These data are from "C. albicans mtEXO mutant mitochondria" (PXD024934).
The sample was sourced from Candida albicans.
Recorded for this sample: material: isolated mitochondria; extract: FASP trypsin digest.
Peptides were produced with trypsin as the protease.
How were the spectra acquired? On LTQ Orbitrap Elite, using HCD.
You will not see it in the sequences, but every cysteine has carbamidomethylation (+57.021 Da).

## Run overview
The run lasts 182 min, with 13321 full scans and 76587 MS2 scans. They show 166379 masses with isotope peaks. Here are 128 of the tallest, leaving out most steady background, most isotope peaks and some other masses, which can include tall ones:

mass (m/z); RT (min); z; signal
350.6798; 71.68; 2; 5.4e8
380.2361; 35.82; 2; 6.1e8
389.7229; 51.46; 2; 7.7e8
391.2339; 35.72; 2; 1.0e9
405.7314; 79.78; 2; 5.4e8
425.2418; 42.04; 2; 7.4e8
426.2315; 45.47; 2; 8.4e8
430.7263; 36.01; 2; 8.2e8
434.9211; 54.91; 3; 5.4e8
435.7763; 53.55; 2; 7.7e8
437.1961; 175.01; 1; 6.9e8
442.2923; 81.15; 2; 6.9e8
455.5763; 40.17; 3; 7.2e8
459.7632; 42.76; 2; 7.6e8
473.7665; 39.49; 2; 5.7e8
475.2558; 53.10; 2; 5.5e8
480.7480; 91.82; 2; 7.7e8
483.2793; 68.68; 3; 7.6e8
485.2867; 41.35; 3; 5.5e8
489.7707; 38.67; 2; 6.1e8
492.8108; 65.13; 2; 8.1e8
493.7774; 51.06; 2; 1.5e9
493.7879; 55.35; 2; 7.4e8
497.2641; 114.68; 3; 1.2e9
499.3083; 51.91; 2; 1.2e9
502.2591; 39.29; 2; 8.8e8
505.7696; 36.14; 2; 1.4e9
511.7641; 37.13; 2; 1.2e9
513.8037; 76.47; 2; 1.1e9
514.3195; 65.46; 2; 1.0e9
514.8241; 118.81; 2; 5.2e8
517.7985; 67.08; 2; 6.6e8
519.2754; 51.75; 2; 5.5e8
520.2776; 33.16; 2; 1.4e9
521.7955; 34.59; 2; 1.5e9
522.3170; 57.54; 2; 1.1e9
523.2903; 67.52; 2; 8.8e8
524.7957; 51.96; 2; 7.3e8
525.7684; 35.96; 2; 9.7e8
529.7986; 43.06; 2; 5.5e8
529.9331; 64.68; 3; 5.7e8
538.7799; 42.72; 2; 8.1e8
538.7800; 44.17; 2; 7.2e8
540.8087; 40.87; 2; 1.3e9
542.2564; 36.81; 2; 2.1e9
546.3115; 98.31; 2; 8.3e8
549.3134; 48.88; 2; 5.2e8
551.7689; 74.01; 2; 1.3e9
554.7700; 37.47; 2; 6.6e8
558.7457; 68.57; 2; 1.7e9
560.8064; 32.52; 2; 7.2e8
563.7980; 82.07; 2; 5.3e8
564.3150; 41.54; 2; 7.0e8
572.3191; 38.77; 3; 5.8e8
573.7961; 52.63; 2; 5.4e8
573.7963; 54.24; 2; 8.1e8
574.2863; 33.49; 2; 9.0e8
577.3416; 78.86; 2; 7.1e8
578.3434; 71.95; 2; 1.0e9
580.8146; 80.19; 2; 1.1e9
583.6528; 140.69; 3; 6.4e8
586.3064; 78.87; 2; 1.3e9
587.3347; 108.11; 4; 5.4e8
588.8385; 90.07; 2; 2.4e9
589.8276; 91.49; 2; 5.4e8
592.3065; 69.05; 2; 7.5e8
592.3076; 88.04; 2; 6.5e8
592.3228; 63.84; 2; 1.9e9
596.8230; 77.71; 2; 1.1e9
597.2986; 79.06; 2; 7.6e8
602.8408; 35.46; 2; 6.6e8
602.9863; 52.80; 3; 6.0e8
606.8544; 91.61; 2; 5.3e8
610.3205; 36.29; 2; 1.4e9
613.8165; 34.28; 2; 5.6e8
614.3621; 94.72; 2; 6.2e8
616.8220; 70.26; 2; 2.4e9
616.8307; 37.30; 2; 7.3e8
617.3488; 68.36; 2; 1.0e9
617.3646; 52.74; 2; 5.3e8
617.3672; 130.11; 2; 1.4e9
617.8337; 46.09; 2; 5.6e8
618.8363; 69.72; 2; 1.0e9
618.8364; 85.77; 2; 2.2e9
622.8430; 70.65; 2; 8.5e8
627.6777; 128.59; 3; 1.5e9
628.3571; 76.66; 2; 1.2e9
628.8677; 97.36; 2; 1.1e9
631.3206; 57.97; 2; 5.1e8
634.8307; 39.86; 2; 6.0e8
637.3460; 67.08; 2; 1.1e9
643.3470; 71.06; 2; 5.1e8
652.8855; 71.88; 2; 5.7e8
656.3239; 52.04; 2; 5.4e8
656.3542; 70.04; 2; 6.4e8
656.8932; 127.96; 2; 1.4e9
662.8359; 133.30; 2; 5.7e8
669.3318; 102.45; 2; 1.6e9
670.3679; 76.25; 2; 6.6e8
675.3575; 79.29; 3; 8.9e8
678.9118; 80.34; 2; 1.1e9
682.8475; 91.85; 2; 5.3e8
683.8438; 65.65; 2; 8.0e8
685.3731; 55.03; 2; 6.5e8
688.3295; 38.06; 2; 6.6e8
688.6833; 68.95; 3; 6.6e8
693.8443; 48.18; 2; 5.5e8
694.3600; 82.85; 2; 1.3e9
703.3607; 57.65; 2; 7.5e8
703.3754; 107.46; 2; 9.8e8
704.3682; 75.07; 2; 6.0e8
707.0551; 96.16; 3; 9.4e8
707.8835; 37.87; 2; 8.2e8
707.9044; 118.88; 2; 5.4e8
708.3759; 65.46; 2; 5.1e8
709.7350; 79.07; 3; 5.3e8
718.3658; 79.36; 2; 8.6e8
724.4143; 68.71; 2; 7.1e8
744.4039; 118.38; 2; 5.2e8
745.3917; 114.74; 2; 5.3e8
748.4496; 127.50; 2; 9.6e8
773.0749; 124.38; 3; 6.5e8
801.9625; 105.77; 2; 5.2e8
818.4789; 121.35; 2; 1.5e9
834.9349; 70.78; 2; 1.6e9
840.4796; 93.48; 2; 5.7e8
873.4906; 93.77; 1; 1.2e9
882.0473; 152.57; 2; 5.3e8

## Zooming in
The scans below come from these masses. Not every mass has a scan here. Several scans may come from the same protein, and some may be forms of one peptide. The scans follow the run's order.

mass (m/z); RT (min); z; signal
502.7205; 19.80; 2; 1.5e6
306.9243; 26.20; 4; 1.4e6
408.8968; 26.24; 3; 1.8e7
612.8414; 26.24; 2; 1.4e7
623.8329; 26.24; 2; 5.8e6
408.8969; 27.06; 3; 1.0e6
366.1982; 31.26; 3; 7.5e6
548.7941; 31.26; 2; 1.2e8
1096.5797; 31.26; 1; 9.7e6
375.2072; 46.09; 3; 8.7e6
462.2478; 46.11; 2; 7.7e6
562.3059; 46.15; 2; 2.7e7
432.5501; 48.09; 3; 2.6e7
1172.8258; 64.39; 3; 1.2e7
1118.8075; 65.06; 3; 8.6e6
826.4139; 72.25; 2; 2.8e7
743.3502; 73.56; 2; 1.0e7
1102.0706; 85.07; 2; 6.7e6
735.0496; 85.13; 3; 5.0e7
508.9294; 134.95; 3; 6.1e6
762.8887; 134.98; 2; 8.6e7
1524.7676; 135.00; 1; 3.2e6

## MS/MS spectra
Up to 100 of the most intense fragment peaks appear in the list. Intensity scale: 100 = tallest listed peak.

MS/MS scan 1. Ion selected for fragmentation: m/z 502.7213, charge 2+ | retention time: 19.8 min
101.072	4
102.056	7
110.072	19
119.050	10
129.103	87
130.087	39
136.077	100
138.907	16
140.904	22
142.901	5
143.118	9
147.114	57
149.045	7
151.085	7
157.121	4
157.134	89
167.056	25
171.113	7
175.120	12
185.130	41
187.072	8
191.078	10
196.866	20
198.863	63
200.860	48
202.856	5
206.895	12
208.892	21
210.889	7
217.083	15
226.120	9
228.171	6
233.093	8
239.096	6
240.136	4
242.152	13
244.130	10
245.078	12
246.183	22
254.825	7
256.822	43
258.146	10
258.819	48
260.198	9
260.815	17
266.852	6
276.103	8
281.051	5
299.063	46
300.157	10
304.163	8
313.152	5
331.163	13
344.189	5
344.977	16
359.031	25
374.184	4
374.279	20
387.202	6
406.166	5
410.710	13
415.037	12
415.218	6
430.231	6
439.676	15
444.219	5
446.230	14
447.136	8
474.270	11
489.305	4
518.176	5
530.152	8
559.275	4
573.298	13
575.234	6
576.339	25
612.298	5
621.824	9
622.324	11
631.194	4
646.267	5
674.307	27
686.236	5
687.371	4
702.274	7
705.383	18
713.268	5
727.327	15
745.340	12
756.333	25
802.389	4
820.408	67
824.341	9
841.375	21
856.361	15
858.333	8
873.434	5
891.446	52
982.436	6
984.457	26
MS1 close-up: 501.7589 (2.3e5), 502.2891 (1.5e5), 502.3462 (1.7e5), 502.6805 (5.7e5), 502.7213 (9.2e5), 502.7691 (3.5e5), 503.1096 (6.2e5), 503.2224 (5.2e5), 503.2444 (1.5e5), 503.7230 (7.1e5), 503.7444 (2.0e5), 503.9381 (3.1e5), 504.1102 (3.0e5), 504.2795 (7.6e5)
Assigned peaks:
m/z 101.072: immonium Q
m/z 129.103: y1-H2O
m/z 130.087: y1-NH3
m/z 136.077: immonium Y
m/z 147.114: y1
m/z 258.146: y2-NH3
m/z 530.152: b4
m/z 612.298: y5
m/z 631.194: b5
m/z 727.327: y6
m/z 824.341: y7-NH3
m/z 841.375: y7
m/z 858.333: b7
Candidate: YNDDTVQK and a sodium ion in place of a proton (+21.982 Da), position not fixed by the fragments
Match confidence: likely, 75%
Protein: Endoplasmic reticulum chaperone BIP (KAR2, A0A1D8PG96), if the peptide is right

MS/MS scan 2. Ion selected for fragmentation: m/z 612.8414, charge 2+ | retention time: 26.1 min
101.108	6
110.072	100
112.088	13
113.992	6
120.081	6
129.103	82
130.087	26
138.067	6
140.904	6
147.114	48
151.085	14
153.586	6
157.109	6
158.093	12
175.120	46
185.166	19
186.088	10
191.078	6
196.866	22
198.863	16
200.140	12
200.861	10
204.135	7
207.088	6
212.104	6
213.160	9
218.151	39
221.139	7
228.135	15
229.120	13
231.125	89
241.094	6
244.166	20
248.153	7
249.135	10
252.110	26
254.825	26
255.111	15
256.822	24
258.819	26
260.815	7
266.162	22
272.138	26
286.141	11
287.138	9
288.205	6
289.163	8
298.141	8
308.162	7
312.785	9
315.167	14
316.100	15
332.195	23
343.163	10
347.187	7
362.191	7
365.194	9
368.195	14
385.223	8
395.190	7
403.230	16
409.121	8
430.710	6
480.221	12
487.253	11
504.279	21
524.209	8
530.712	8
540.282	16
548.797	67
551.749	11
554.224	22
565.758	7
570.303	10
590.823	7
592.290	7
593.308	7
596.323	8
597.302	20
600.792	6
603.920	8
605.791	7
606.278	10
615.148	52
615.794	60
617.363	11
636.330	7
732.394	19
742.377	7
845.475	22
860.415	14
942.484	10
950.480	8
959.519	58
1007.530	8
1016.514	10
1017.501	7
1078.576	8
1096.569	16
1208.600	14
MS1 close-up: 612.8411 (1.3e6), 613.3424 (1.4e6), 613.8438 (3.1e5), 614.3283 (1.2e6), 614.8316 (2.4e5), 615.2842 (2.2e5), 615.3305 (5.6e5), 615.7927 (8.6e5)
Assigned peaks:
m/z 101.108: a1
m/z 110.072: immonium H
m/z 129.103: y1-H2O
m/z 130.087: y1-NH3
m/z 147.114: y1
m/z 200.140: y2-H2O
m/z 218.151: y2
m/z 248.153: b2-H2O
m/z 249.135: b2-NH3
m/z 266.162: b2
m/z 287.138: int. TAN
m/z 315.167: y3-NH3
m/z 332.195: y3
m/z 343.163: int. NID
m/z 362.191: b3-H2O
m/z 365.194: int. HNI
m/z 385.223: y4-H2O
m/z 403.230: y4
m/z 480.221: int. HNID
m/z 487.253: y5-NH3
m/z 504.279: y5
m/z 540.282: y10-NH3²⁺
m/z 548.797: y10²⁺
m/z 617.363: y6
m/z 732.394: y7
m/z 845.475: y8
m/z 942.484: y9-NH3
m/z 959.519: y9
m/z 1007.530: b9
m/z 1078.576: b10
m/z 1096.569: y10
Candidate: KHNIDITANAK
Match confidence: confident, 99%
Protein: Endoplasmic reticulum chaperone BIP (KAR2, A0A1D8PG96)

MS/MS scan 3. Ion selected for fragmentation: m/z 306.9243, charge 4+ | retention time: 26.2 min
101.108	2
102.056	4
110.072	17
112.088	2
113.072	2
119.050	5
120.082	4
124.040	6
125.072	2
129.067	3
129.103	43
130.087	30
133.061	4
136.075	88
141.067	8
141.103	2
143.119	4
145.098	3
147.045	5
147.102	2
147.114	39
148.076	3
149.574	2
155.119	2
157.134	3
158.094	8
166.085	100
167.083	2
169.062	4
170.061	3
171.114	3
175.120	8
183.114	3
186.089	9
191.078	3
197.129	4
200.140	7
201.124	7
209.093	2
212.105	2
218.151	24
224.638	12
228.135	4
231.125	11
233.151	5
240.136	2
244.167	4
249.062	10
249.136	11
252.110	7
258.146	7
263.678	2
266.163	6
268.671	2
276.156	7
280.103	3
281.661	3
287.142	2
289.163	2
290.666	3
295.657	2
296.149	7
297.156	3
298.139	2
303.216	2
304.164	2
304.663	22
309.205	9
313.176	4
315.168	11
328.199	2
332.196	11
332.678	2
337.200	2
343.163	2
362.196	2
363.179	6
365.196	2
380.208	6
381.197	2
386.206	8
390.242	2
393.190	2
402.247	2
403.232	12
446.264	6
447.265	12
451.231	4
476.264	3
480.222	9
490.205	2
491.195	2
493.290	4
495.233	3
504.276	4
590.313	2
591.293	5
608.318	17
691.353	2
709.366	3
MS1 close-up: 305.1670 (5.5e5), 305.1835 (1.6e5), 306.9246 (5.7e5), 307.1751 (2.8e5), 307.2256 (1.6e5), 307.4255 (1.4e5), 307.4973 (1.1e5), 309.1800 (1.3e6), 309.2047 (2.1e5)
The same neutral mass as scan 2, in a different charge state and at about the same time. The peaks in common include scan 2's b2, y1, y2, y3, y4 and y5.
Assigned peaks:
m/z 101.108: a1
m/z 110.072: immonium H
m/z 125.072: b2-NH3²⁺
m/z 129.103: y1-H2O
m/z 130.087: y1-NH3
m/z 147.114: y1
m/z 200.140: y2-H2O
m/z 201.124: y2-NH3
m/z 218.151: y2
m/z 249.136: b2-NH3
m/z 266.163: b2
m/z 295.657: b5-H2O²⁺
m/z 296.149: b5-NH3²⁺
m/z 304.663: b5²⁺
m/z 315.168: y3-NH3
m/z 332.196: y3
m/z 343.163: int. NID
m/z 362.196: b3-H2O
m/z 363.179: b3-NH3
m/z 365.196: int. HNI
m/z 380.208: b3
m/z 386.206: y4-NH3
m/z 403.232: y4
m/z 476.264: b4-NH3
m/z 480.222: int. HNID
m/z 493.290: b4
m/z 504.276: y5
m/z 590.313: b5-H2O
m/z 591.293: b5-NH3
m/z 608.318: b5
Candidate: KHNIDITANAK
Match confidence: confident, 99%
Protein: Endoplasmic reticulum chaperone BIP (KAR2, A0A1D8PG96)

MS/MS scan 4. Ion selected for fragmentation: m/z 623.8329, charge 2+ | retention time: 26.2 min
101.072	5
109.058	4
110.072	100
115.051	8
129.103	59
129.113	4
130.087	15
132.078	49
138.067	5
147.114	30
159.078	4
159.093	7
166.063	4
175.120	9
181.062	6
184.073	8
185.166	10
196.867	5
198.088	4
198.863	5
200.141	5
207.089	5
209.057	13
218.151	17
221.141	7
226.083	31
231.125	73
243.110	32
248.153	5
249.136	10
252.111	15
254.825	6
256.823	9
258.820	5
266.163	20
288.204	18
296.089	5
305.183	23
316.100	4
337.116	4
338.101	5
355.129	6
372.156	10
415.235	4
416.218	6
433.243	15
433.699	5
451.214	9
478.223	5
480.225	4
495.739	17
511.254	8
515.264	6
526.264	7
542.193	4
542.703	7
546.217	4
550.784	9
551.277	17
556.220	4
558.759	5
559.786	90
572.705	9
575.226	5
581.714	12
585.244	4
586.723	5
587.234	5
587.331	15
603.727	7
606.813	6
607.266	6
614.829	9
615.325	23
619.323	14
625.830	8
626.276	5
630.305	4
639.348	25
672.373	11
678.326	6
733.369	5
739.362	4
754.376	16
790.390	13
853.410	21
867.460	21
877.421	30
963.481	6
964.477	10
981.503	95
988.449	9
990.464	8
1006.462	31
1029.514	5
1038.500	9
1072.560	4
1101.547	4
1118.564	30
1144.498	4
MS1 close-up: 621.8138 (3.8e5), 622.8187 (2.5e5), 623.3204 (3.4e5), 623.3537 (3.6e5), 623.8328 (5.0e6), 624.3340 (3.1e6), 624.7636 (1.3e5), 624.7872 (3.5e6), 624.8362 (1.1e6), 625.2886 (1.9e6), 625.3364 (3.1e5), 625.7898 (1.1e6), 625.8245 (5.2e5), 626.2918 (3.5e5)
Against scan 2, the neutral mass is about 21.98 Da heavier. Shared peaks include that scan's b2, y1 and y2. Moved by the same mass: scan 2's b9 to 1029.514, y7 to 754.376, y8 to 867.460, y9 to 981.503, y10 to 1118.564.
Assigned peaks:
m/z 110.072: immonium H
m/z 129.103: y1-H2O
m/z 130.087: y1-NH3
m/z 147.114: y1
m/z 200.141: y2-H2O
m/z 218.151: y2
m/z 248.153: b2-H2O
m/z 249.136: b2-NH3
m/z 266.163: b2
m/z 515.264: b9²⁺
m/z 550.784: b10²⁺
m/z 551.277: y10-NH3²⁺
m/z 559.786: y10²⁺
m/z 614.829: parent-H2O²⁺
m/z 615.325: parent-NH3²⁺
m/z 630.305: b5
m/z 754.376: y7
m/z 867.460: y8
m/z 964.477: y9-NH3
m/z 981.503: y9
m/z 1029.514: b9
m/z 1101.547: y10-NH3
m/z 1118.564: y10
Candidate: KHNIDITANAK plus a sodium ion in place of a proton (+21.982 Da), site not determined
Match confidence: probable, 90%
Protein: Endoplasmic reticulum chaperone BIP (KAR2, A0A1D8PG96)

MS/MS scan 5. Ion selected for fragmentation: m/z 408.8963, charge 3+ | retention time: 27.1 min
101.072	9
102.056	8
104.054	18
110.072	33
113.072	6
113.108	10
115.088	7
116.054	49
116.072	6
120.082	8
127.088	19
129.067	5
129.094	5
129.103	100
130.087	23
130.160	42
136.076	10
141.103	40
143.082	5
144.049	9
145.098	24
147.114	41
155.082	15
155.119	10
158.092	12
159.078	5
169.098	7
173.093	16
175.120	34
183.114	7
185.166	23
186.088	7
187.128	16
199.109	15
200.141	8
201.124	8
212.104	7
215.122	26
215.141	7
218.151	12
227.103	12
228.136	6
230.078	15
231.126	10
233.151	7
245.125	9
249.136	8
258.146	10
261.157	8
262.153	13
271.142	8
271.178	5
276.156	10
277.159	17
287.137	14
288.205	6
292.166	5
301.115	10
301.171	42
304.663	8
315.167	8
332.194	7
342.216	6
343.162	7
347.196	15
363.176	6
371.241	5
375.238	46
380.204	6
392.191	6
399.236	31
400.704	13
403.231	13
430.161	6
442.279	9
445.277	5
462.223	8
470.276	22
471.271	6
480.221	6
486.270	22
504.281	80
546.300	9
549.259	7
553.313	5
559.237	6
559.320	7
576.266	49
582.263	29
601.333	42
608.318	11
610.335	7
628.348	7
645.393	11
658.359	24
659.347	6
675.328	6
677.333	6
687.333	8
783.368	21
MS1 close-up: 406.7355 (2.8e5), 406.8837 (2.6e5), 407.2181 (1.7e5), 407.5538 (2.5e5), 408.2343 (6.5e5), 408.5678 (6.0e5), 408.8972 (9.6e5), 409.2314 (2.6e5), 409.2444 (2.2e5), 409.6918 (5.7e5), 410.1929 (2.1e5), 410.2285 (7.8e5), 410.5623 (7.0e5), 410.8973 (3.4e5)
Same neutral mass as scan 3, at another charge. Recurring here: that scan's b3, b5, b5²⁺, y1, y2, y3, y4 and y5.
Assigned peaks:
m/z 110.072: immonium H
m/z 129.103: y1-H2O
m/z 130.087: y1-NH3
m/z 147.114: y1
m/z 200.141: y2-H2O
m/z 201.124: y2-NH3
m/z 218.151: y2
m/z 249.136: b2-NH3
m/z 304.663: b5²⁺
m/z 315.167: y3-NH3
m/z 332.194: y3
m/z 363.176: b3-NH3
m/z 380.204: b3
m/z 403.231: y4
m/z 486.270: y5-H2O
m/z 504.281: y5
m/z 608.318: b5
Candidate: KHNIDITANAK
Match confidence: confident, 99%
Protein: Endoplasmic reticulum chaperone BIP (KAR2, A0A1D8PG96)

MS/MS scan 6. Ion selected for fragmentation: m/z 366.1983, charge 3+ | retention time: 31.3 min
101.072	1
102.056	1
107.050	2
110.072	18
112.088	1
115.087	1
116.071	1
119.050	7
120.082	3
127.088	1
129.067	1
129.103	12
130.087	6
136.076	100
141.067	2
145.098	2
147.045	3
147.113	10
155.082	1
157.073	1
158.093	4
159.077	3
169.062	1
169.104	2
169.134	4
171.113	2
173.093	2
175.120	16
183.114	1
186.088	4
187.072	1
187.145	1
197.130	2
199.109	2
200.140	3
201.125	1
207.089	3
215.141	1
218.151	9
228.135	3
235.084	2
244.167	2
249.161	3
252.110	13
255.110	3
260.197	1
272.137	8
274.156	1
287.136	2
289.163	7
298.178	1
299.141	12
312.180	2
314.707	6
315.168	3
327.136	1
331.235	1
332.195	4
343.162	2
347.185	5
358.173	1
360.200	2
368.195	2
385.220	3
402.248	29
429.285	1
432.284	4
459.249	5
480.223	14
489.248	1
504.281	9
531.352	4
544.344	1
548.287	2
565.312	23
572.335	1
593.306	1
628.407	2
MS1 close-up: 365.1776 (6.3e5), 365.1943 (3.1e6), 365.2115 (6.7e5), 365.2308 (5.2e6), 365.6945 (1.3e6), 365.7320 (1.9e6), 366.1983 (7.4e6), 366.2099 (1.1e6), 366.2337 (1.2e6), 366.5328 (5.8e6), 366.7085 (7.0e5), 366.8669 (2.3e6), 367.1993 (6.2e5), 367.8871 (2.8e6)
Relative to scan 5, the neutral mass is about 128.09 Da lighter. Shared peaks include that scan's y1, y2, y3 and y5. Shifted by that mass: scan 5's b3 to 252.110 (b2 here), b5 to 480.223 (b4 here).
Assigned peaks:
m/z 110.072: immonium H
m/z 129.103: y1-H2O
m/z 130.087: y1-NH3
m/z 147.113: y1
m/z 200.140: y2-H2O
m/z 201.125: y2-NH3
m/z 218.151: y2
m/z 235.084: b2-NH3
m/z 252.110: b2
m/z 287.136: int. TAN
m/z 315.168: y3-NH3
m/z 332.195: y3
m/z 343.162: int. NID
m/z 347.185: b3-H2O
m/z 358.173: int. TANA
m/z 385.220: y4-H2O
m/z 480.223: b4
m/z 504.281: y5
m/z 565.312: a5
m/z 593.306: b5
Candidate: HNIDITANAK
Match confidence: confident, 99%
Protein: Endoplasmic reticulum chaperone BIP (KAR2, A0A1D8PG96)

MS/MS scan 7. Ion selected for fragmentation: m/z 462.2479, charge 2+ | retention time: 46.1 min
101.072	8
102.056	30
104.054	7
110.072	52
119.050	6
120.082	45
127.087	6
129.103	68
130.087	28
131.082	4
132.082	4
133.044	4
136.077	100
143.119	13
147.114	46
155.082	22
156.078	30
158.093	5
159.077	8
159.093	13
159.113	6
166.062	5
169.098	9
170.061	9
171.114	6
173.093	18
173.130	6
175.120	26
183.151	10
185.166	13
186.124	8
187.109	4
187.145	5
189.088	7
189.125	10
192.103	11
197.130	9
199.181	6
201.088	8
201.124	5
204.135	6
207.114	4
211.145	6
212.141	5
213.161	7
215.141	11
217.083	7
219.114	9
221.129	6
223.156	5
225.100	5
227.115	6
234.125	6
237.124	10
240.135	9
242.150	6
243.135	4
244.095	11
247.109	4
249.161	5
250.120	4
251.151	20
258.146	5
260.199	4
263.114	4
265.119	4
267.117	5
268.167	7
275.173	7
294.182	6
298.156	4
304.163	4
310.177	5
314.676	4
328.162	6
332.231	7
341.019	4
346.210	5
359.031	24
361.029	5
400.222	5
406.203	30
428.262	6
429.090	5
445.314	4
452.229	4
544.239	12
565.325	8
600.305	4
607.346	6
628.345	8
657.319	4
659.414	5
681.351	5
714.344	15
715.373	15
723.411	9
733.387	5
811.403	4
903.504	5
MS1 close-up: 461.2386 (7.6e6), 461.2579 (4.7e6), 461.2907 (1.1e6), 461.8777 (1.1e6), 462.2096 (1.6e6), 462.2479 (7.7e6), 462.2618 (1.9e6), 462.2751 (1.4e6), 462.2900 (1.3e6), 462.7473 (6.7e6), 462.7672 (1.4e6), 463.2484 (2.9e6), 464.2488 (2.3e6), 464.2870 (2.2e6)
Assigned peaks:
m/z 102.056: immonium E
m/z 129.103: y1-H2O
m/z 130.087: y1-NH3
m/z 136.077: immonium Y
m/z 147.114: y1
m/z 173.093: a2
m/z 201.088: b2
m/z 223.156: y4²⁺
m/z 332.231: y3
m/z 445.314: y4
m/z 723.411: y6
Candidate: AEDYLGKK
Match confidence: unlikely, 25%
Protein: Endoplasmic reticulum chaperone BIP (KAR2, A0A1D8PG96), if the peptide is right

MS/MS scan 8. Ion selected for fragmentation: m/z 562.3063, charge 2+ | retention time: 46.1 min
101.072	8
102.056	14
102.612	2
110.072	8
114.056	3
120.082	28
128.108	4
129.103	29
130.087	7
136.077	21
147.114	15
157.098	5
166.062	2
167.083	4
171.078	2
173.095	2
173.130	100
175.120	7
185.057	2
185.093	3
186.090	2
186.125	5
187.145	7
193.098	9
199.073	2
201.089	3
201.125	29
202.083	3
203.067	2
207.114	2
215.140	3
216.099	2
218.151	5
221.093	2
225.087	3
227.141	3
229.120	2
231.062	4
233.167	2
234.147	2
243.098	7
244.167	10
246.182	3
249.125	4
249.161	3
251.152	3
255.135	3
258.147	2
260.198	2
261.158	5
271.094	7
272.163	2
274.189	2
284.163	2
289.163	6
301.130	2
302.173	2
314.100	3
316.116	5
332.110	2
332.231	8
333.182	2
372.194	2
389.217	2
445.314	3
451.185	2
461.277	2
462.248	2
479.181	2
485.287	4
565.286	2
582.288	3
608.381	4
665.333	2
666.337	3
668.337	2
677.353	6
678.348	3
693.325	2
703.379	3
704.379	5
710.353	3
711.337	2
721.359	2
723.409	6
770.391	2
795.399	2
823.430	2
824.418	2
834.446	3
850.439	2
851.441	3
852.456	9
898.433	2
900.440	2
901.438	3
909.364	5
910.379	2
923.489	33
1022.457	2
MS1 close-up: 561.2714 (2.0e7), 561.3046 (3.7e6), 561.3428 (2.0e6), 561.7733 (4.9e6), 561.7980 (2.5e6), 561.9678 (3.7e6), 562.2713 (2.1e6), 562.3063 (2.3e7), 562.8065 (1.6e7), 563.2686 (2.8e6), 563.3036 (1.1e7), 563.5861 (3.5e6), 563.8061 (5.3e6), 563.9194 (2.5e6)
Assigned peaks:
m/z 102.056: immonium E
m/z 129.103: y1-H2O
m/z 130.087: y1-NH3
m/z 136.077: immonium Y
m/z 147.114: y1
m/z 173.095: int. AE-CO
m/z 173.130: a2
m/z 186.125: int. GK
m/z 201.089: int. AE
m/z 201.125: b2
m/z 244.167: a3
m/z 272.163: b3
m/z 316.116: int. AED
m/z 332.231: y3
m/z 445.314: y4
m/z 462.248: y8²⁺
m/z 479.181: int. AEDY
m/z 608.381: y5
m/z 723.409: y6
m/z 834.446: y7-H2O
m/z 852.456: y7
m/z 923.489: y8
Candidate: SIAEDYLGKK
Match confidence: confident, 99%
Protein: Endoplasmic reticulum chaperone BIP (KAR2, A0A1D8PG96)

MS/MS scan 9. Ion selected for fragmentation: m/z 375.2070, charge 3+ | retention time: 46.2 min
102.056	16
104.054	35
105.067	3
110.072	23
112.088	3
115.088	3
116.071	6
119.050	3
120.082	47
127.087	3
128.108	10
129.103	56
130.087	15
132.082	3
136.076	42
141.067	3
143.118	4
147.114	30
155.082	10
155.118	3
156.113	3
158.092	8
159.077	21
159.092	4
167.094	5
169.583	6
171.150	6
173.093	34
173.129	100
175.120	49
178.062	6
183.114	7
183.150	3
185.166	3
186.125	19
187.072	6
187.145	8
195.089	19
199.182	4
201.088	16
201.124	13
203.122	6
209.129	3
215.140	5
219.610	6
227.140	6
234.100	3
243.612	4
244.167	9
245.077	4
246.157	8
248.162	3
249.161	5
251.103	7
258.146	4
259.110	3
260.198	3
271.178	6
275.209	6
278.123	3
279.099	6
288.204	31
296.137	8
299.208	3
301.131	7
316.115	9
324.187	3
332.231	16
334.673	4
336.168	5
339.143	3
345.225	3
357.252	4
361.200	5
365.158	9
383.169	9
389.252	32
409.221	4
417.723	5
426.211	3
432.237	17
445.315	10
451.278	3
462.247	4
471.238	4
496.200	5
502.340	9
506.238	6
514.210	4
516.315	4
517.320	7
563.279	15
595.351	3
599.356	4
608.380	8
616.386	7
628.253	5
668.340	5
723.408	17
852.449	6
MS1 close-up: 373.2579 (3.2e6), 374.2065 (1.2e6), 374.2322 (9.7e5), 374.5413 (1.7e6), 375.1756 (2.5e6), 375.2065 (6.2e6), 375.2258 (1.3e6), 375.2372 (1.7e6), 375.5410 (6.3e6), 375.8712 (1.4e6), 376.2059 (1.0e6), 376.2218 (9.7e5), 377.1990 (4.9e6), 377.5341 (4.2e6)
Same neutral mass as scan 8, at another charge and at about the same time. The peaks in common include that scan's b2, y1, y3, y4, y5, y6, y7 and y8²⁺.
Assigned peaks:
m/z 102.056: immonium E
m/z 129.103: y1-H2O
m/z 130.087: y1-NH3
m/z 136.076: immonium Y
m/z 147.114: y1
m/z 173.129: a2
m/z 183.114: b2-H2O
m/z 201.124: b2
m/z 244.167: a3
m/z 275.209: y2
m/z 299.208: int. LGK
m/z 316.115: int. AED
m/z 332.231: y3
m/z 417.723: y7-H2O²⁺
m/z 445.315: y4
m/z 462.247: y8²⁺
m/z 608.380: y5
m/z 723.408: y6
m/z 852.449: y7
Candidate: SIAEDYLGKK
Match confidence: confident, 99%
Protein: Endoplasmic reticulum chaperone BIP (KAR2, A0A1D8PG96)

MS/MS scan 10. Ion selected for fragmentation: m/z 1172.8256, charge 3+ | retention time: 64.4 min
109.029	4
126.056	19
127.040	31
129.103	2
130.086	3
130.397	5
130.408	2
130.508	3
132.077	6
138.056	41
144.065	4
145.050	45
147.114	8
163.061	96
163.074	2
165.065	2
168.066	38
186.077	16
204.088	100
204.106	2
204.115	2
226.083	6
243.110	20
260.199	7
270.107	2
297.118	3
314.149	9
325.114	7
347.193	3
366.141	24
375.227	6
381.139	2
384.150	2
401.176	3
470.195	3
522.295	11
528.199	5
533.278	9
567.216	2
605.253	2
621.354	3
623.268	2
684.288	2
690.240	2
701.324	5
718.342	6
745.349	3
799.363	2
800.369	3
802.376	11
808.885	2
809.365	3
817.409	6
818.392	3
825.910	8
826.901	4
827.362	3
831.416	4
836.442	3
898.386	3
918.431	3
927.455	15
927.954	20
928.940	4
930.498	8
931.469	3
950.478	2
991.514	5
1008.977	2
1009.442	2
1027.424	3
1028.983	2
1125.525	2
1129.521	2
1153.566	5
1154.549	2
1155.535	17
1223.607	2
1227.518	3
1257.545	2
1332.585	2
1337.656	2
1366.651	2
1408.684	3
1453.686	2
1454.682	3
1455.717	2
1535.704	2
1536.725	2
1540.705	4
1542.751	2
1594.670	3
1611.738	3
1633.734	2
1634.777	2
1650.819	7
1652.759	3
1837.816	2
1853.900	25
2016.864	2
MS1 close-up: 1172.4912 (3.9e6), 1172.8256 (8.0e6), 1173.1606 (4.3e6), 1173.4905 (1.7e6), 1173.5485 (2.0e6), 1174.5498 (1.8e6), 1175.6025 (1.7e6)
Assigned peaks:
m/z 129.103: y1-H2O
m/z 130.086: y1-NH3
m/z 138.056: HexNAc fragment oxonium
m/z 144.065: HexNAc fragment oxonium
m/z 147.114: y1
m/z 168.066: HexNAc-2H2O oxonium
m/z 186.077: HexNAc-H2O oxonium
m/z 204.088: HexNAc oxonium
m/z 226.083: b2-NH3
m/z 243.110: b2
m/z 260.199: y2
m/z 297.118: b3-NH3
m/z 314.149: b3
m/z 366.141: HexHexNAc oxonium
m/z 375.227: y3
m/z 384.150: b4-NH3
m/z 401.176: b4
m/z 470.195: b5-H2O
m/z 522.295: y4
m/z 528.199: Hex2HexNAc oxonium
m/z 621.354: y5
m/z 684.288: b7-NH3
m/z 701.324: b7
m/z 825.910: Y0²⁺
m/z 836.442: y7
m/z 927.455: Y1²⁺
m/z 927.954: Y1²⁺ 13C
m/z 950.478: y8
m/z 1028.983: Y2²⁺
m/z 1129.521: b11
m/z 1337.656: y12
m/z 1408.684: y13
m/z 1650.819: Y0
m/z 1853.900: Y1
Candidate: NQASSNVN[Glycan:HexNAc2Hex9]NTVFDIK at M+1
Match confidence: probable, 90%
Protein: Endoplasmic reticulum chaperone BIP (KAR2, A0A1D8PG96)

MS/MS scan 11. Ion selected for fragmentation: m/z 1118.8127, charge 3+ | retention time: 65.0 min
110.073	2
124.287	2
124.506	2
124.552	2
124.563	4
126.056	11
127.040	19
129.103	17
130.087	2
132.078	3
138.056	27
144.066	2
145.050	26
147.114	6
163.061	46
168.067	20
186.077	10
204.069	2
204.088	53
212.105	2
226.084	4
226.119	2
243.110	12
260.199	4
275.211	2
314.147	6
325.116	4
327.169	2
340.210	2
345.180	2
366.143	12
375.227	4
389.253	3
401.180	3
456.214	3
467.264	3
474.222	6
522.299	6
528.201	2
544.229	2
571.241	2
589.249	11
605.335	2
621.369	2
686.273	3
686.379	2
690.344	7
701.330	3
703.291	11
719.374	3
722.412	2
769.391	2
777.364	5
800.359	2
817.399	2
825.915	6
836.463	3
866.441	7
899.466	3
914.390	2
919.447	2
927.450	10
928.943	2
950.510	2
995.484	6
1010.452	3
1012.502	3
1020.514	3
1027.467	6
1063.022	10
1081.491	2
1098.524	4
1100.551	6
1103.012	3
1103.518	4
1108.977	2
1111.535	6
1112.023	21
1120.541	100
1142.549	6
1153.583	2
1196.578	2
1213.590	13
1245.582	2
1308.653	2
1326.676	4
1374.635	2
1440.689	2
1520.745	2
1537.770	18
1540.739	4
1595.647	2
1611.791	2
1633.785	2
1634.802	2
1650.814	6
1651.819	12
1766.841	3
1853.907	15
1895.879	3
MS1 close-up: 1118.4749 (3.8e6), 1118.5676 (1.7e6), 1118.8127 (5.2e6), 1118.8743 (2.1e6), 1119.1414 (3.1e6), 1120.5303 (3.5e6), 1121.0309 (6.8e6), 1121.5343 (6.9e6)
Assigned peaks:
m/z 129.103: y1-H2O
m/z 130.087: y1-NH3
m/z 138.056: HexNAc fragment oxonium
m/z 144.066: HexNAc fragment oxonium
m/z 147.114: y1
m/z 168.067: HexNAc-2H2O oxonium
m/z 186.077: HexNAc-H2O oxonium
m/z 204.088: HexNAc oxonium
m/z 226.084: b2-NH3
m/z 243.110: b2
m/z 260.199: y2
m/z 314.147: b3
m/z 366.143: HexHexNAc oxonium
m/z 375.227: y3
m/z 401.180: b4
m/z 522.299: y4
m/z 528.201: Hex2HexNAc oxonium
m/z 621.369: y5
m/z 701.330: b7
m/z 722.412: y6
m/z 825.915: Y0²⁺
m/z 836.463: y7
m/z 927.450: Y1²⁺
m/z 950.510: y8
m/z 1650.814: Y0
m/z 1853.907: Y1
Candidate: NQASSNVNNTVFDIK with an N-glycan of about 1703 Da, composition not settled, taking the precursor as the M+1 isotope peak
Match confidence: probable, 90%
Protein: Endoplasmic reticulum chaperone BIP (KAR2, A0A1D8PG96)

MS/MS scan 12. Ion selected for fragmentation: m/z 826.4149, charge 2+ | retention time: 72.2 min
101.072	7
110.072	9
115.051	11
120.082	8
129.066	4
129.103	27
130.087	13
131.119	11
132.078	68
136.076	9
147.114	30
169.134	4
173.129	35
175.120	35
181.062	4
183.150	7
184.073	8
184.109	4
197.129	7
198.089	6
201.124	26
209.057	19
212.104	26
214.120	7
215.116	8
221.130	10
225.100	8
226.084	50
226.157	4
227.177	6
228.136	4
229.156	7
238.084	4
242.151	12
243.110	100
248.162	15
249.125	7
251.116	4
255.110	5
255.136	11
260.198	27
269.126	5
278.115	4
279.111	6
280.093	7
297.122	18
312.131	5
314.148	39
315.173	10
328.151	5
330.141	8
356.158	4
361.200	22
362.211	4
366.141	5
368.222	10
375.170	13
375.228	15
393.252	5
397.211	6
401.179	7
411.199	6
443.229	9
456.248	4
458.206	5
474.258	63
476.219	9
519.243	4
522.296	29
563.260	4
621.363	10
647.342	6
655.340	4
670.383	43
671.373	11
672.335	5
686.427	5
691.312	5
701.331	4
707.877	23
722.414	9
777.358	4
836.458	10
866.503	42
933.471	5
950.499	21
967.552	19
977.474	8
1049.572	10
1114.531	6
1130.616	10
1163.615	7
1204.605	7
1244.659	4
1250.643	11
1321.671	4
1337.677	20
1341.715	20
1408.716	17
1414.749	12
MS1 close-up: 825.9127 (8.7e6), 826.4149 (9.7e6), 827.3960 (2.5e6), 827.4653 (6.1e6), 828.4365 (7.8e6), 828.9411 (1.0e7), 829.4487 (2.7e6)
Assigned peaks:
m/z 101.072: immonium Q
m/z 120.082: immonium F
m/z 129.103: y1-H2O
m/z 130.087: y1-NH3
m/z 147.114: y1
m/z 215.116: a2
m/z 225.100: b2-H2O
m/z 226.084: b2-NH3
m/z 243.110: b2
m/z 260.198: y2
m/z 297.122: b3-NH3
m/z 312.131: int. NNT-H2O
m/z 314.148: b3
m/z 330.141: int. NNT
m/z 375.228: y3
m/z 401.179: b4
m/z 522.296: y4
m/z 621.363: y5
m/z 701.331: b7
m/z 722.414: y6
m/z 836.458: y7
m/z 933.471: y8-NH3
m/z 950.499: y8
m/z 1049.572: y9
m/z 1163.615: y10
m/z 1250.643: y11
m/z 1337.677: y12
m/z 1408.716: y13
Candidate: NQASSNVNNTVFDIK at M+1
Match confidence: confident, 99%
Protein: Endoplasmic reticulum chaperone BIP (KAR2, A0A1D8PG96)

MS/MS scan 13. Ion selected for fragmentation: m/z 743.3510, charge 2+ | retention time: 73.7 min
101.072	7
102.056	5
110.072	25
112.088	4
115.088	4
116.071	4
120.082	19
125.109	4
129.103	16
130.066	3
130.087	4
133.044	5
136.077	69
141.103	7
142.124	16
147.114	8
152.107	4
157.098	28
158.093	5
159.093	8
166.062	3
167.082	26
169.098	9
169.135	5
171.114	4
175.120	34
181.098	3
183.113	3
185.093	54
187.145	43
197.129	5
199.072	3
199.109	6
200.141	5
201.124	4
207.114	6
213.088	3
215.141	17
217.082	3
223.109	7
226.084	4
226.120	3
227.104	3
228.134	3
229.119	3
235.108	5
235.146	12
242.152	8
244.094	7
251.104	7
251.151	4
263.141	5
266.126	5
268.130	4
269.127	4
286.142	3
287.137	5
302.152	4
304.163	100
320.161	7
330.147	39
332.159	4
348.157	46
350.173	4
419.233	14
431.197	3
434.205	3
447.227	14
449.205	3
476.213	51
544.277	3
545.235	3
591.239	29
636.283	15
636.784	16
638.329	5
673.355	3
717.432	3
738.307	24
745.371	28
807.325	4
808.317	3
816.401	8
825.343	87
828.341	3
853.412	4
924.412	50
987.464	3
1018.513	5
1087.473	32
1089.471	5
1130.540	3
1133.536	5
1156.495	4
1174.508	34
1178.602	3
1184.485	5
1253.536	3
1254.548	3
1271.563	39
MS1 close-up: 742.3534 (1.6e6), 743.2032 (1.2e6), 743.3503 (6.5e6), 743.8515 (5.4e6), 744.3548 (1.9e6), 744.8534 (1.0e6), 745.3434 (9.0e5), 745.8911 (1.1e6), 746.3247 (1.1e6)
Assigned peaks:
m/z 102.056: immonium E
m/z 112.088: immonium R-NH3
m/z 120.082: immonium F
m/z 136.077: immonium Y
m/z 157.098: int. PS-CO
m/z 158.093: y1-NH3
m/z 167.082: int. PS-H2O
m/z 171.114: int. TP-CO
m/z 175.120: y1
m/z 181.098: int. TP-H2O
m/z 185.093: int. PS
m/z 187.145: a2
m/z 197.129: b2-H2O
m/z 199.109: int. TP
m/z 207.114: int. SF-CO
m/z 215.141: b2
m/z 223.109: int. SY-CO
m/z 235.108: int. SF
m/z 235.146: int. YV-CO
m/z 251.104: int. SY
m/z 263.141: int. YV
m/z 268.130: int. TPS-H2O
m/z 286.142: int. TPS
m/z 287.137: y2-NH3
m/z 304.163: y2
m/z 330.147: int. PSY-H2O
m/z 348.157: int. PSY
m/z 350.173: int. SYV
m/z 447.227: int. PSYV
m/z 449.205: int. TPSY
m/z 476.213: y4
m/z 544.277: b5-H2O
m/z 591.239: y5
m/z 636.283: y11²⁺
m/z 636.784: y11²⁺ 13C
m/z 738.307: y6
m/z 807.325: y7-H2O
m/z 808.317: y7-NH3
m/z 825.343: y7
m/z 924.412: y8
m/z 1087.473: y9
m/z 1156.495: y10-H2O
m/z 1174.508: y10
m/z 1271.563: y11
Candidate: ITPSYVSFN[Deamidated]GDER
Match confidence: confident, 99%
Protein: Endoplasmic reticulum chaperone BIP (KAR2, A0A1D8PG96)

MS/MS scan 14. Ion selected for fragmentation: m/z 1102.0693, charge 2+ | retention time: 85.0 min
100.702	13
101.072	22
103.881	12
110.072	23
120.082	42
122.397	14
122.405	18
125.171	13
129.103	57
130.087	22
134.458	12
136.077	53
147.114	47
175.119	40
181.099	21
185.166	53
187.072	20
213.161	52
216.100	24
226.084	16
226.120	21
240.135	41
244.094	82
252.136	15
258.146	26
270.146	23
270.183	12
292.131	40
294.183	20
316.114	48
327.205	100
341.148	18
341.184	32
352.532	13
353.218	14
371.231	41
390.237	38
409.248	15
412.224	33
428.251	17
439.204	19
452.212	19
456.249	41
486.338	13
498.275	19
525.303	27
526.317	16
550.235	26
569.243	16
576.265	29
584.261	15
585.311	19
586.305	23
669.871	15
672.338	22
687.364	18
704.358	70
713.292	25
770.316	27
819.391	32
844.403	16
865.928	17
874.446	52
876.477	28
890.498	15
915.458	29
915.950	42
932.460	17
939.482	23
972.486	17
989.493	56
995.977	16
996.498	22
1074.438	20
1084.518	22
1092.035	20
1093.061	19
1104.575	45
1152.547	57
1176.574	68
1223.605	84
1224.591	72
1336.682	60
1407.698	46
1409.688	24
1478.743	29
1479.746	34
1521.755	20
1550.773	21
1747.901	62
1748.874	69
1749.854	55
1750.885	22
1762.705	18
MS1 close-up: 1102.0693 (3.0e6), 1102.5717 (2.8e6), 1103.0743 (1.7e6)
Assigned peaks:
m/z 101.072: immonium Q
m/z 129.103: y1-H2O
m/z 130.087: y1-NH3
m/z 136.077: immonium Y
m/z 147.114: y1
m/z 185.166: a2
m/z 213.161: b2
m/z 252.136: int. PTA-H2O
m/z 258.146: y2-H2O
m/z 270.146: int. PTA
m/z 292.131: int. AYG
m/z 327.205: b3
m/z 341.148: int. NEP
m/z 341.184: int. PTAA
m/z 428.251: a4
m/z 456.249: b4
m/z 525.303: int. PTAAAI
m/z 576.265: y5
m/z 704.358: y6
m/z 819.391: y7
m/z 865.928: y17-NH3²⁺
m/z 874.446: y17²⁺
m/z 915.458: y8-NH3
m/z 932.460: y8
m/z 989.493: y9
m/z 995.977: y19²⁺
m/z 1093.061: parent-H2O²⁺
m/z 1152.547: y10
m/z 1223.605: y11
m/z 1336.682: y12
m/z 1407.698: y13
m/z 1478.743: y14
m/z 1479.746: y14 13C
m/z 1747.901: y17
Candidate: IVNEPTAAAIAYGLDKGDQEK
Match confidence: confident, 99%
Protein: Endoplasmic reticulum chaperone BIP (KAR2, A0A1D8PG96)

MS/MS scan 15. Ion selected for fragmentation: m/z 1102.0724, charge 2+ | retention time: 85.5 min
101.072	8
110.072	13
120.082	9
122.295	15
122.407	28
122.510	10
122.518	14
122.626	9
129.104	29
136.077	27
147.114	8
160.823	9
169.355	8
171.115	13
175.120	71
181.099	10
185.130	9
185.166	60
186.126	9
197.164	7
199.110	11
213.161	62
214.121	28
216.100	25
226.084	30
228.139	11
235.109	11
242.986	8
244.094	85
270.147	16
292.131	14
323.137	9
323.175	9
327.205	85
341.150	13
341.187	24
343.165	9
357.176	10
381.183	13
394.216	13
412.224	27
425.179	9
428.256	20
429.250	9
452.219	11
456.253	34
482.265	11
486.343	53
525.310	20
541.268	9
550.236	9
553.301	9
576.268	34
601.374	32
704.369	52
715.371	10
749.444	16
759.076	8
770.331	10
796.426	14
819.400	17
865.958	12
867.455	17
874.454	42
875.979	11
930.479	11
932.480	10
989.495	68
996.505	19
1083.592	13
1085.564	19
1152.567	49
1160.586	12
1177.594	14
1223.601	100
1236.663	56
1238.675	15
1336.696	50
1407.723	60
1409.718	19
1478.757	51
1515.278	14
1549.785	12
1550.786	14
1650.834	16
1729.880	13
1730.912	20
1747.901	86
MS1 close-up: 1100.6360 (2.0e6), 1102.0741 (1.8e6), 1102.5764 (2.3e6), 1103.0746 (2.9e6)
The same precursor as scan 14. Shared peaks include that scan's y9, y10, y11, y12, y13, y14, y17 and y17²⁺.
Assigned peaks:
m/z 101.072: immonium Q
m/z 129.104: y1-H2O
m/z 136.077: immonium Y
m/z 147.114: y1
m/z 171.115: int. GL
m/z 181.099: int. PT-H2O
m/z 185.130: int. AI
m/z 185.166: a2
m/z 186.126: int. KG
m/z 199.110: int. PT
m/z 213.161: b2
m/z 214.121: int. VN
m/z 216.100: int. NE-CO
m/z 226.084: int. NE-H2O
m/z 235.109: int. AY
m/z 244.094: int. NE
m/z 270.147: int. PTA
m/z 292.131: int. AYG
m/z 323.137: int. NEP-H2O
m/z 327.205: b3
m/z 341.150: int. NEP
m/z 341.187: int. PTAA
m/z 343.165: int. VNE
m/z 412.224: int. PTAAA
m/z 428.256: a4
m/z 456.253: b4
m/z 525.310: a5
m/z 553.301: b5
m/z 576.268: y5
m/z 704.369: y6
m/z 796.426: b8
m/z 819.400: y7
m/z 867.455: b9
m/z 874.454: y17²⁺
m/z 932.480: y8
m/z 989.495: y9
m/z 1152.567: y10
m/z 1223.601: y11
m/z 1336.696: y12
m/z 1407.723: y13
m/z 1478.757: y14
m/z 1549.785: y15
m/z 1550.786: y15 13C
m/z 1650.834: y16
m/z 1729.880: y17-H2O
m/z 1747.901: y17
Candidate: IVNEPTAAAIAYGLDKGDQEK
Match confidence: confident, 99%
Protein: Endoplasmic reticulum chaperone BIP (KAR2, A0A1D8PG96)

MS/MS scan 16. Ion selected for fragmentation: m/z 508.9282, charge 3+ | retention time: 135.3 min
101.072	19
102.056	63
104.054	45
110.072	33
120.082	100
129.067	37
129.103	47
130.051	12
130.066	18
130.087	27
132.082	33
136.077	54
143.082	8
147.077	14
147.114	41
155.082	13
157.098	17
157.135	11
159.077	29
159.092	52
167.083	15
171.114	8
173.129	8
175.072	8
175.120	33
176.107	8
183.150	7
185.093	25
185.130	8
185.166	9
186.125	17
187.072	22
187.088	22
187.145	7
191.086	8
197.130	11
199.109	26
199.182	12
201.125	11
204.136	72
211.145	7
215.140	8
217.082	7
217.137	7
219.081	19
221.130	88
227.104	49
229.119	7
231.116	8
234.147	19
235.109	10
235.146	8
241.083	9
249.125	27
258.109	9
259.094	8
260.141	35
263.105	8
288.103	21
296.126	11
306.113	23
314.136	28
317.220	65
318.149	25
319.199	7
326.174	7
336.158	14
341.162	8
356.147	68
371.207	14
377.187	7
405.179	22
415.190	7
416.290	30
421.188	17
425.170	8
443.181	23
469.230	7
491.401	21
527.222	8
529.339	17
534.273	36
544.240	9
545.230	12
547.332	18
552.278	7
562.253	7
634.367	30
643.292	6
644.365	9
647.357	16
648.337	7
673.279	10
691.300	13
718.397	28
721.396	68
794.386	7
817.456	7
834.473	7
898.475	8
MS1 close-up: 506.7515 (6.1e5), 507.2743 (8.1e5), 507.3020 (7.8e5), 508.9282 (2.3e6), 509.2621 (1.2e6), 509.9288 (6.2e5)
Assigned peaks:
m/z 102.056: immonium E
m/z 104.054: immonium M
m/z 120.082: immonium F
m/z 129.103: y1-H2O
m/z 130.087: y1-NH3
m/z 147.114: y1
m/z 186.125: y2-H2O
m/z 204.136: y2
m/z 221.130: a2
m/z 231.116: b2-H2O
m/z 249.125: b2
m/z 288.103: int. SSM-H2O
m/z 296.126: int. SPE-H2O
m/z 306.113: int. SSM
m/z 314.136: int. SPE
m/z 317.220: y3
m/z 318.149: b3-H2O
m/z 336.158: b3
m/z 356.147: int. PEE
m/z 416.290: y4
m/z 443.181: int. SPEE
m/z 469.230: int. PEEI
m/z 544.240: b5-H2O
m/z 547.332: y5
m/z 562.253: b5
m/z 634.367: y6
m/z 691.300: b6
m/z 721.396: y7
m/z 817.456: y8-NH3
Candidate: TFSPEEISSMVLGK
Match confidence: confident, 99%
Protein: Endoplasmic reticulum chaperone BIP (KAR2, A0A1D8PG96)

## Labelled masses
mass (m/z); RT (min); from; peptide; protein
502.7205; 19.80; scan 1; YNDDTVQK with a sodium ion in place of a proton (+21.982 Da); the site is not settled (uncertain); KAR2, if the peptide is right
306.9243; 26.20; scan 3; KHNIDITANAK; KAR2
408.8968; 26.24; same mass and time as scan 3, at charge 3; KHNIDITANAK; KAR2
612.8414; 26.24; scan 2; KHNIDITANAK; KAR2
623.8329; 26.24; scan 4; KHNIDITANAK with a sodium ion in place of a proton (+21.982 Da); the site is not settled; KAR2
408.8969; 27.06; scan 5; KHNIDITANAK; KAR2
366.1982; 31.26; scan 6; HNIDITANAK; KAR2
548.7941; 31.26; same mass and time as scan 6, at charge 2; HNIDITANAK; KAR2
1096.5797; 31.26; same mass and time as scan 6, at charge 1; HNIDITANAK; KAR2
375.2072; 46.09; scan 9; SIAEDYLGKK; KAR2
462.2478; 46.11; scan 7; AEDYLGKK (only a guess); KAR2, if the peptide is right
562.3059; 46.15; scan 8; SIAEDYLGKK; KAR2
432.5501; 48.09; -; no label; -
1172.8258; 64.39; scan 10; NQASSNVN[Glycan:HexNAc2Hex9]NTVFDIK at M+1; KAR2
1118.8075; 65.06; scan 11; NQASSNVNNTVFDIK plus an N-glycan near 1703 Da; its composition is open, taking the precursor as the M+1 isotope peak; KAR2
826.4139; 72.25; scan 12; NQASSNVNNTVFDIK at M+1; KAR2
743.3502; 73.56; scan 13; ITPSYVSFN[Deamidated]GDER; KAR2
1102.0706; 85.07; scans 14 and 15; IVNEPTAAAIAYGLDKGDQEK; KAR2
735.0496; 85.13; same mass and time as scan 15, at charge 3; IVNEPTAAAIAYGLDKGDQEK; KAR2
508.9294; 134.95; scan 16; TFSPEEISSMVLGK; KAR2
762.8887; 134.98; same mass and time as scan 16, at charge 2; TFSPEEISSMVLGK; KAR2
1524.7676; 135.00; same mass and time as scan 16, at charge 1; TFSPEEISSMVLGK; KAR2

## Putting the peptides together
- Scans 2, 3, 4, 5, 6, 8, 9, 10, 11, 12, 13, 14, 15 and 16: 7 peptides of Endoplasmic reticulum chaperone BIP (KAR2, A0A1D8PG96). These scans cover residues 82-94, 102-116, 158-171, 174-183, 217-237 and 292-302 of its 687 residues. Scans 1 and 7 may belong here too.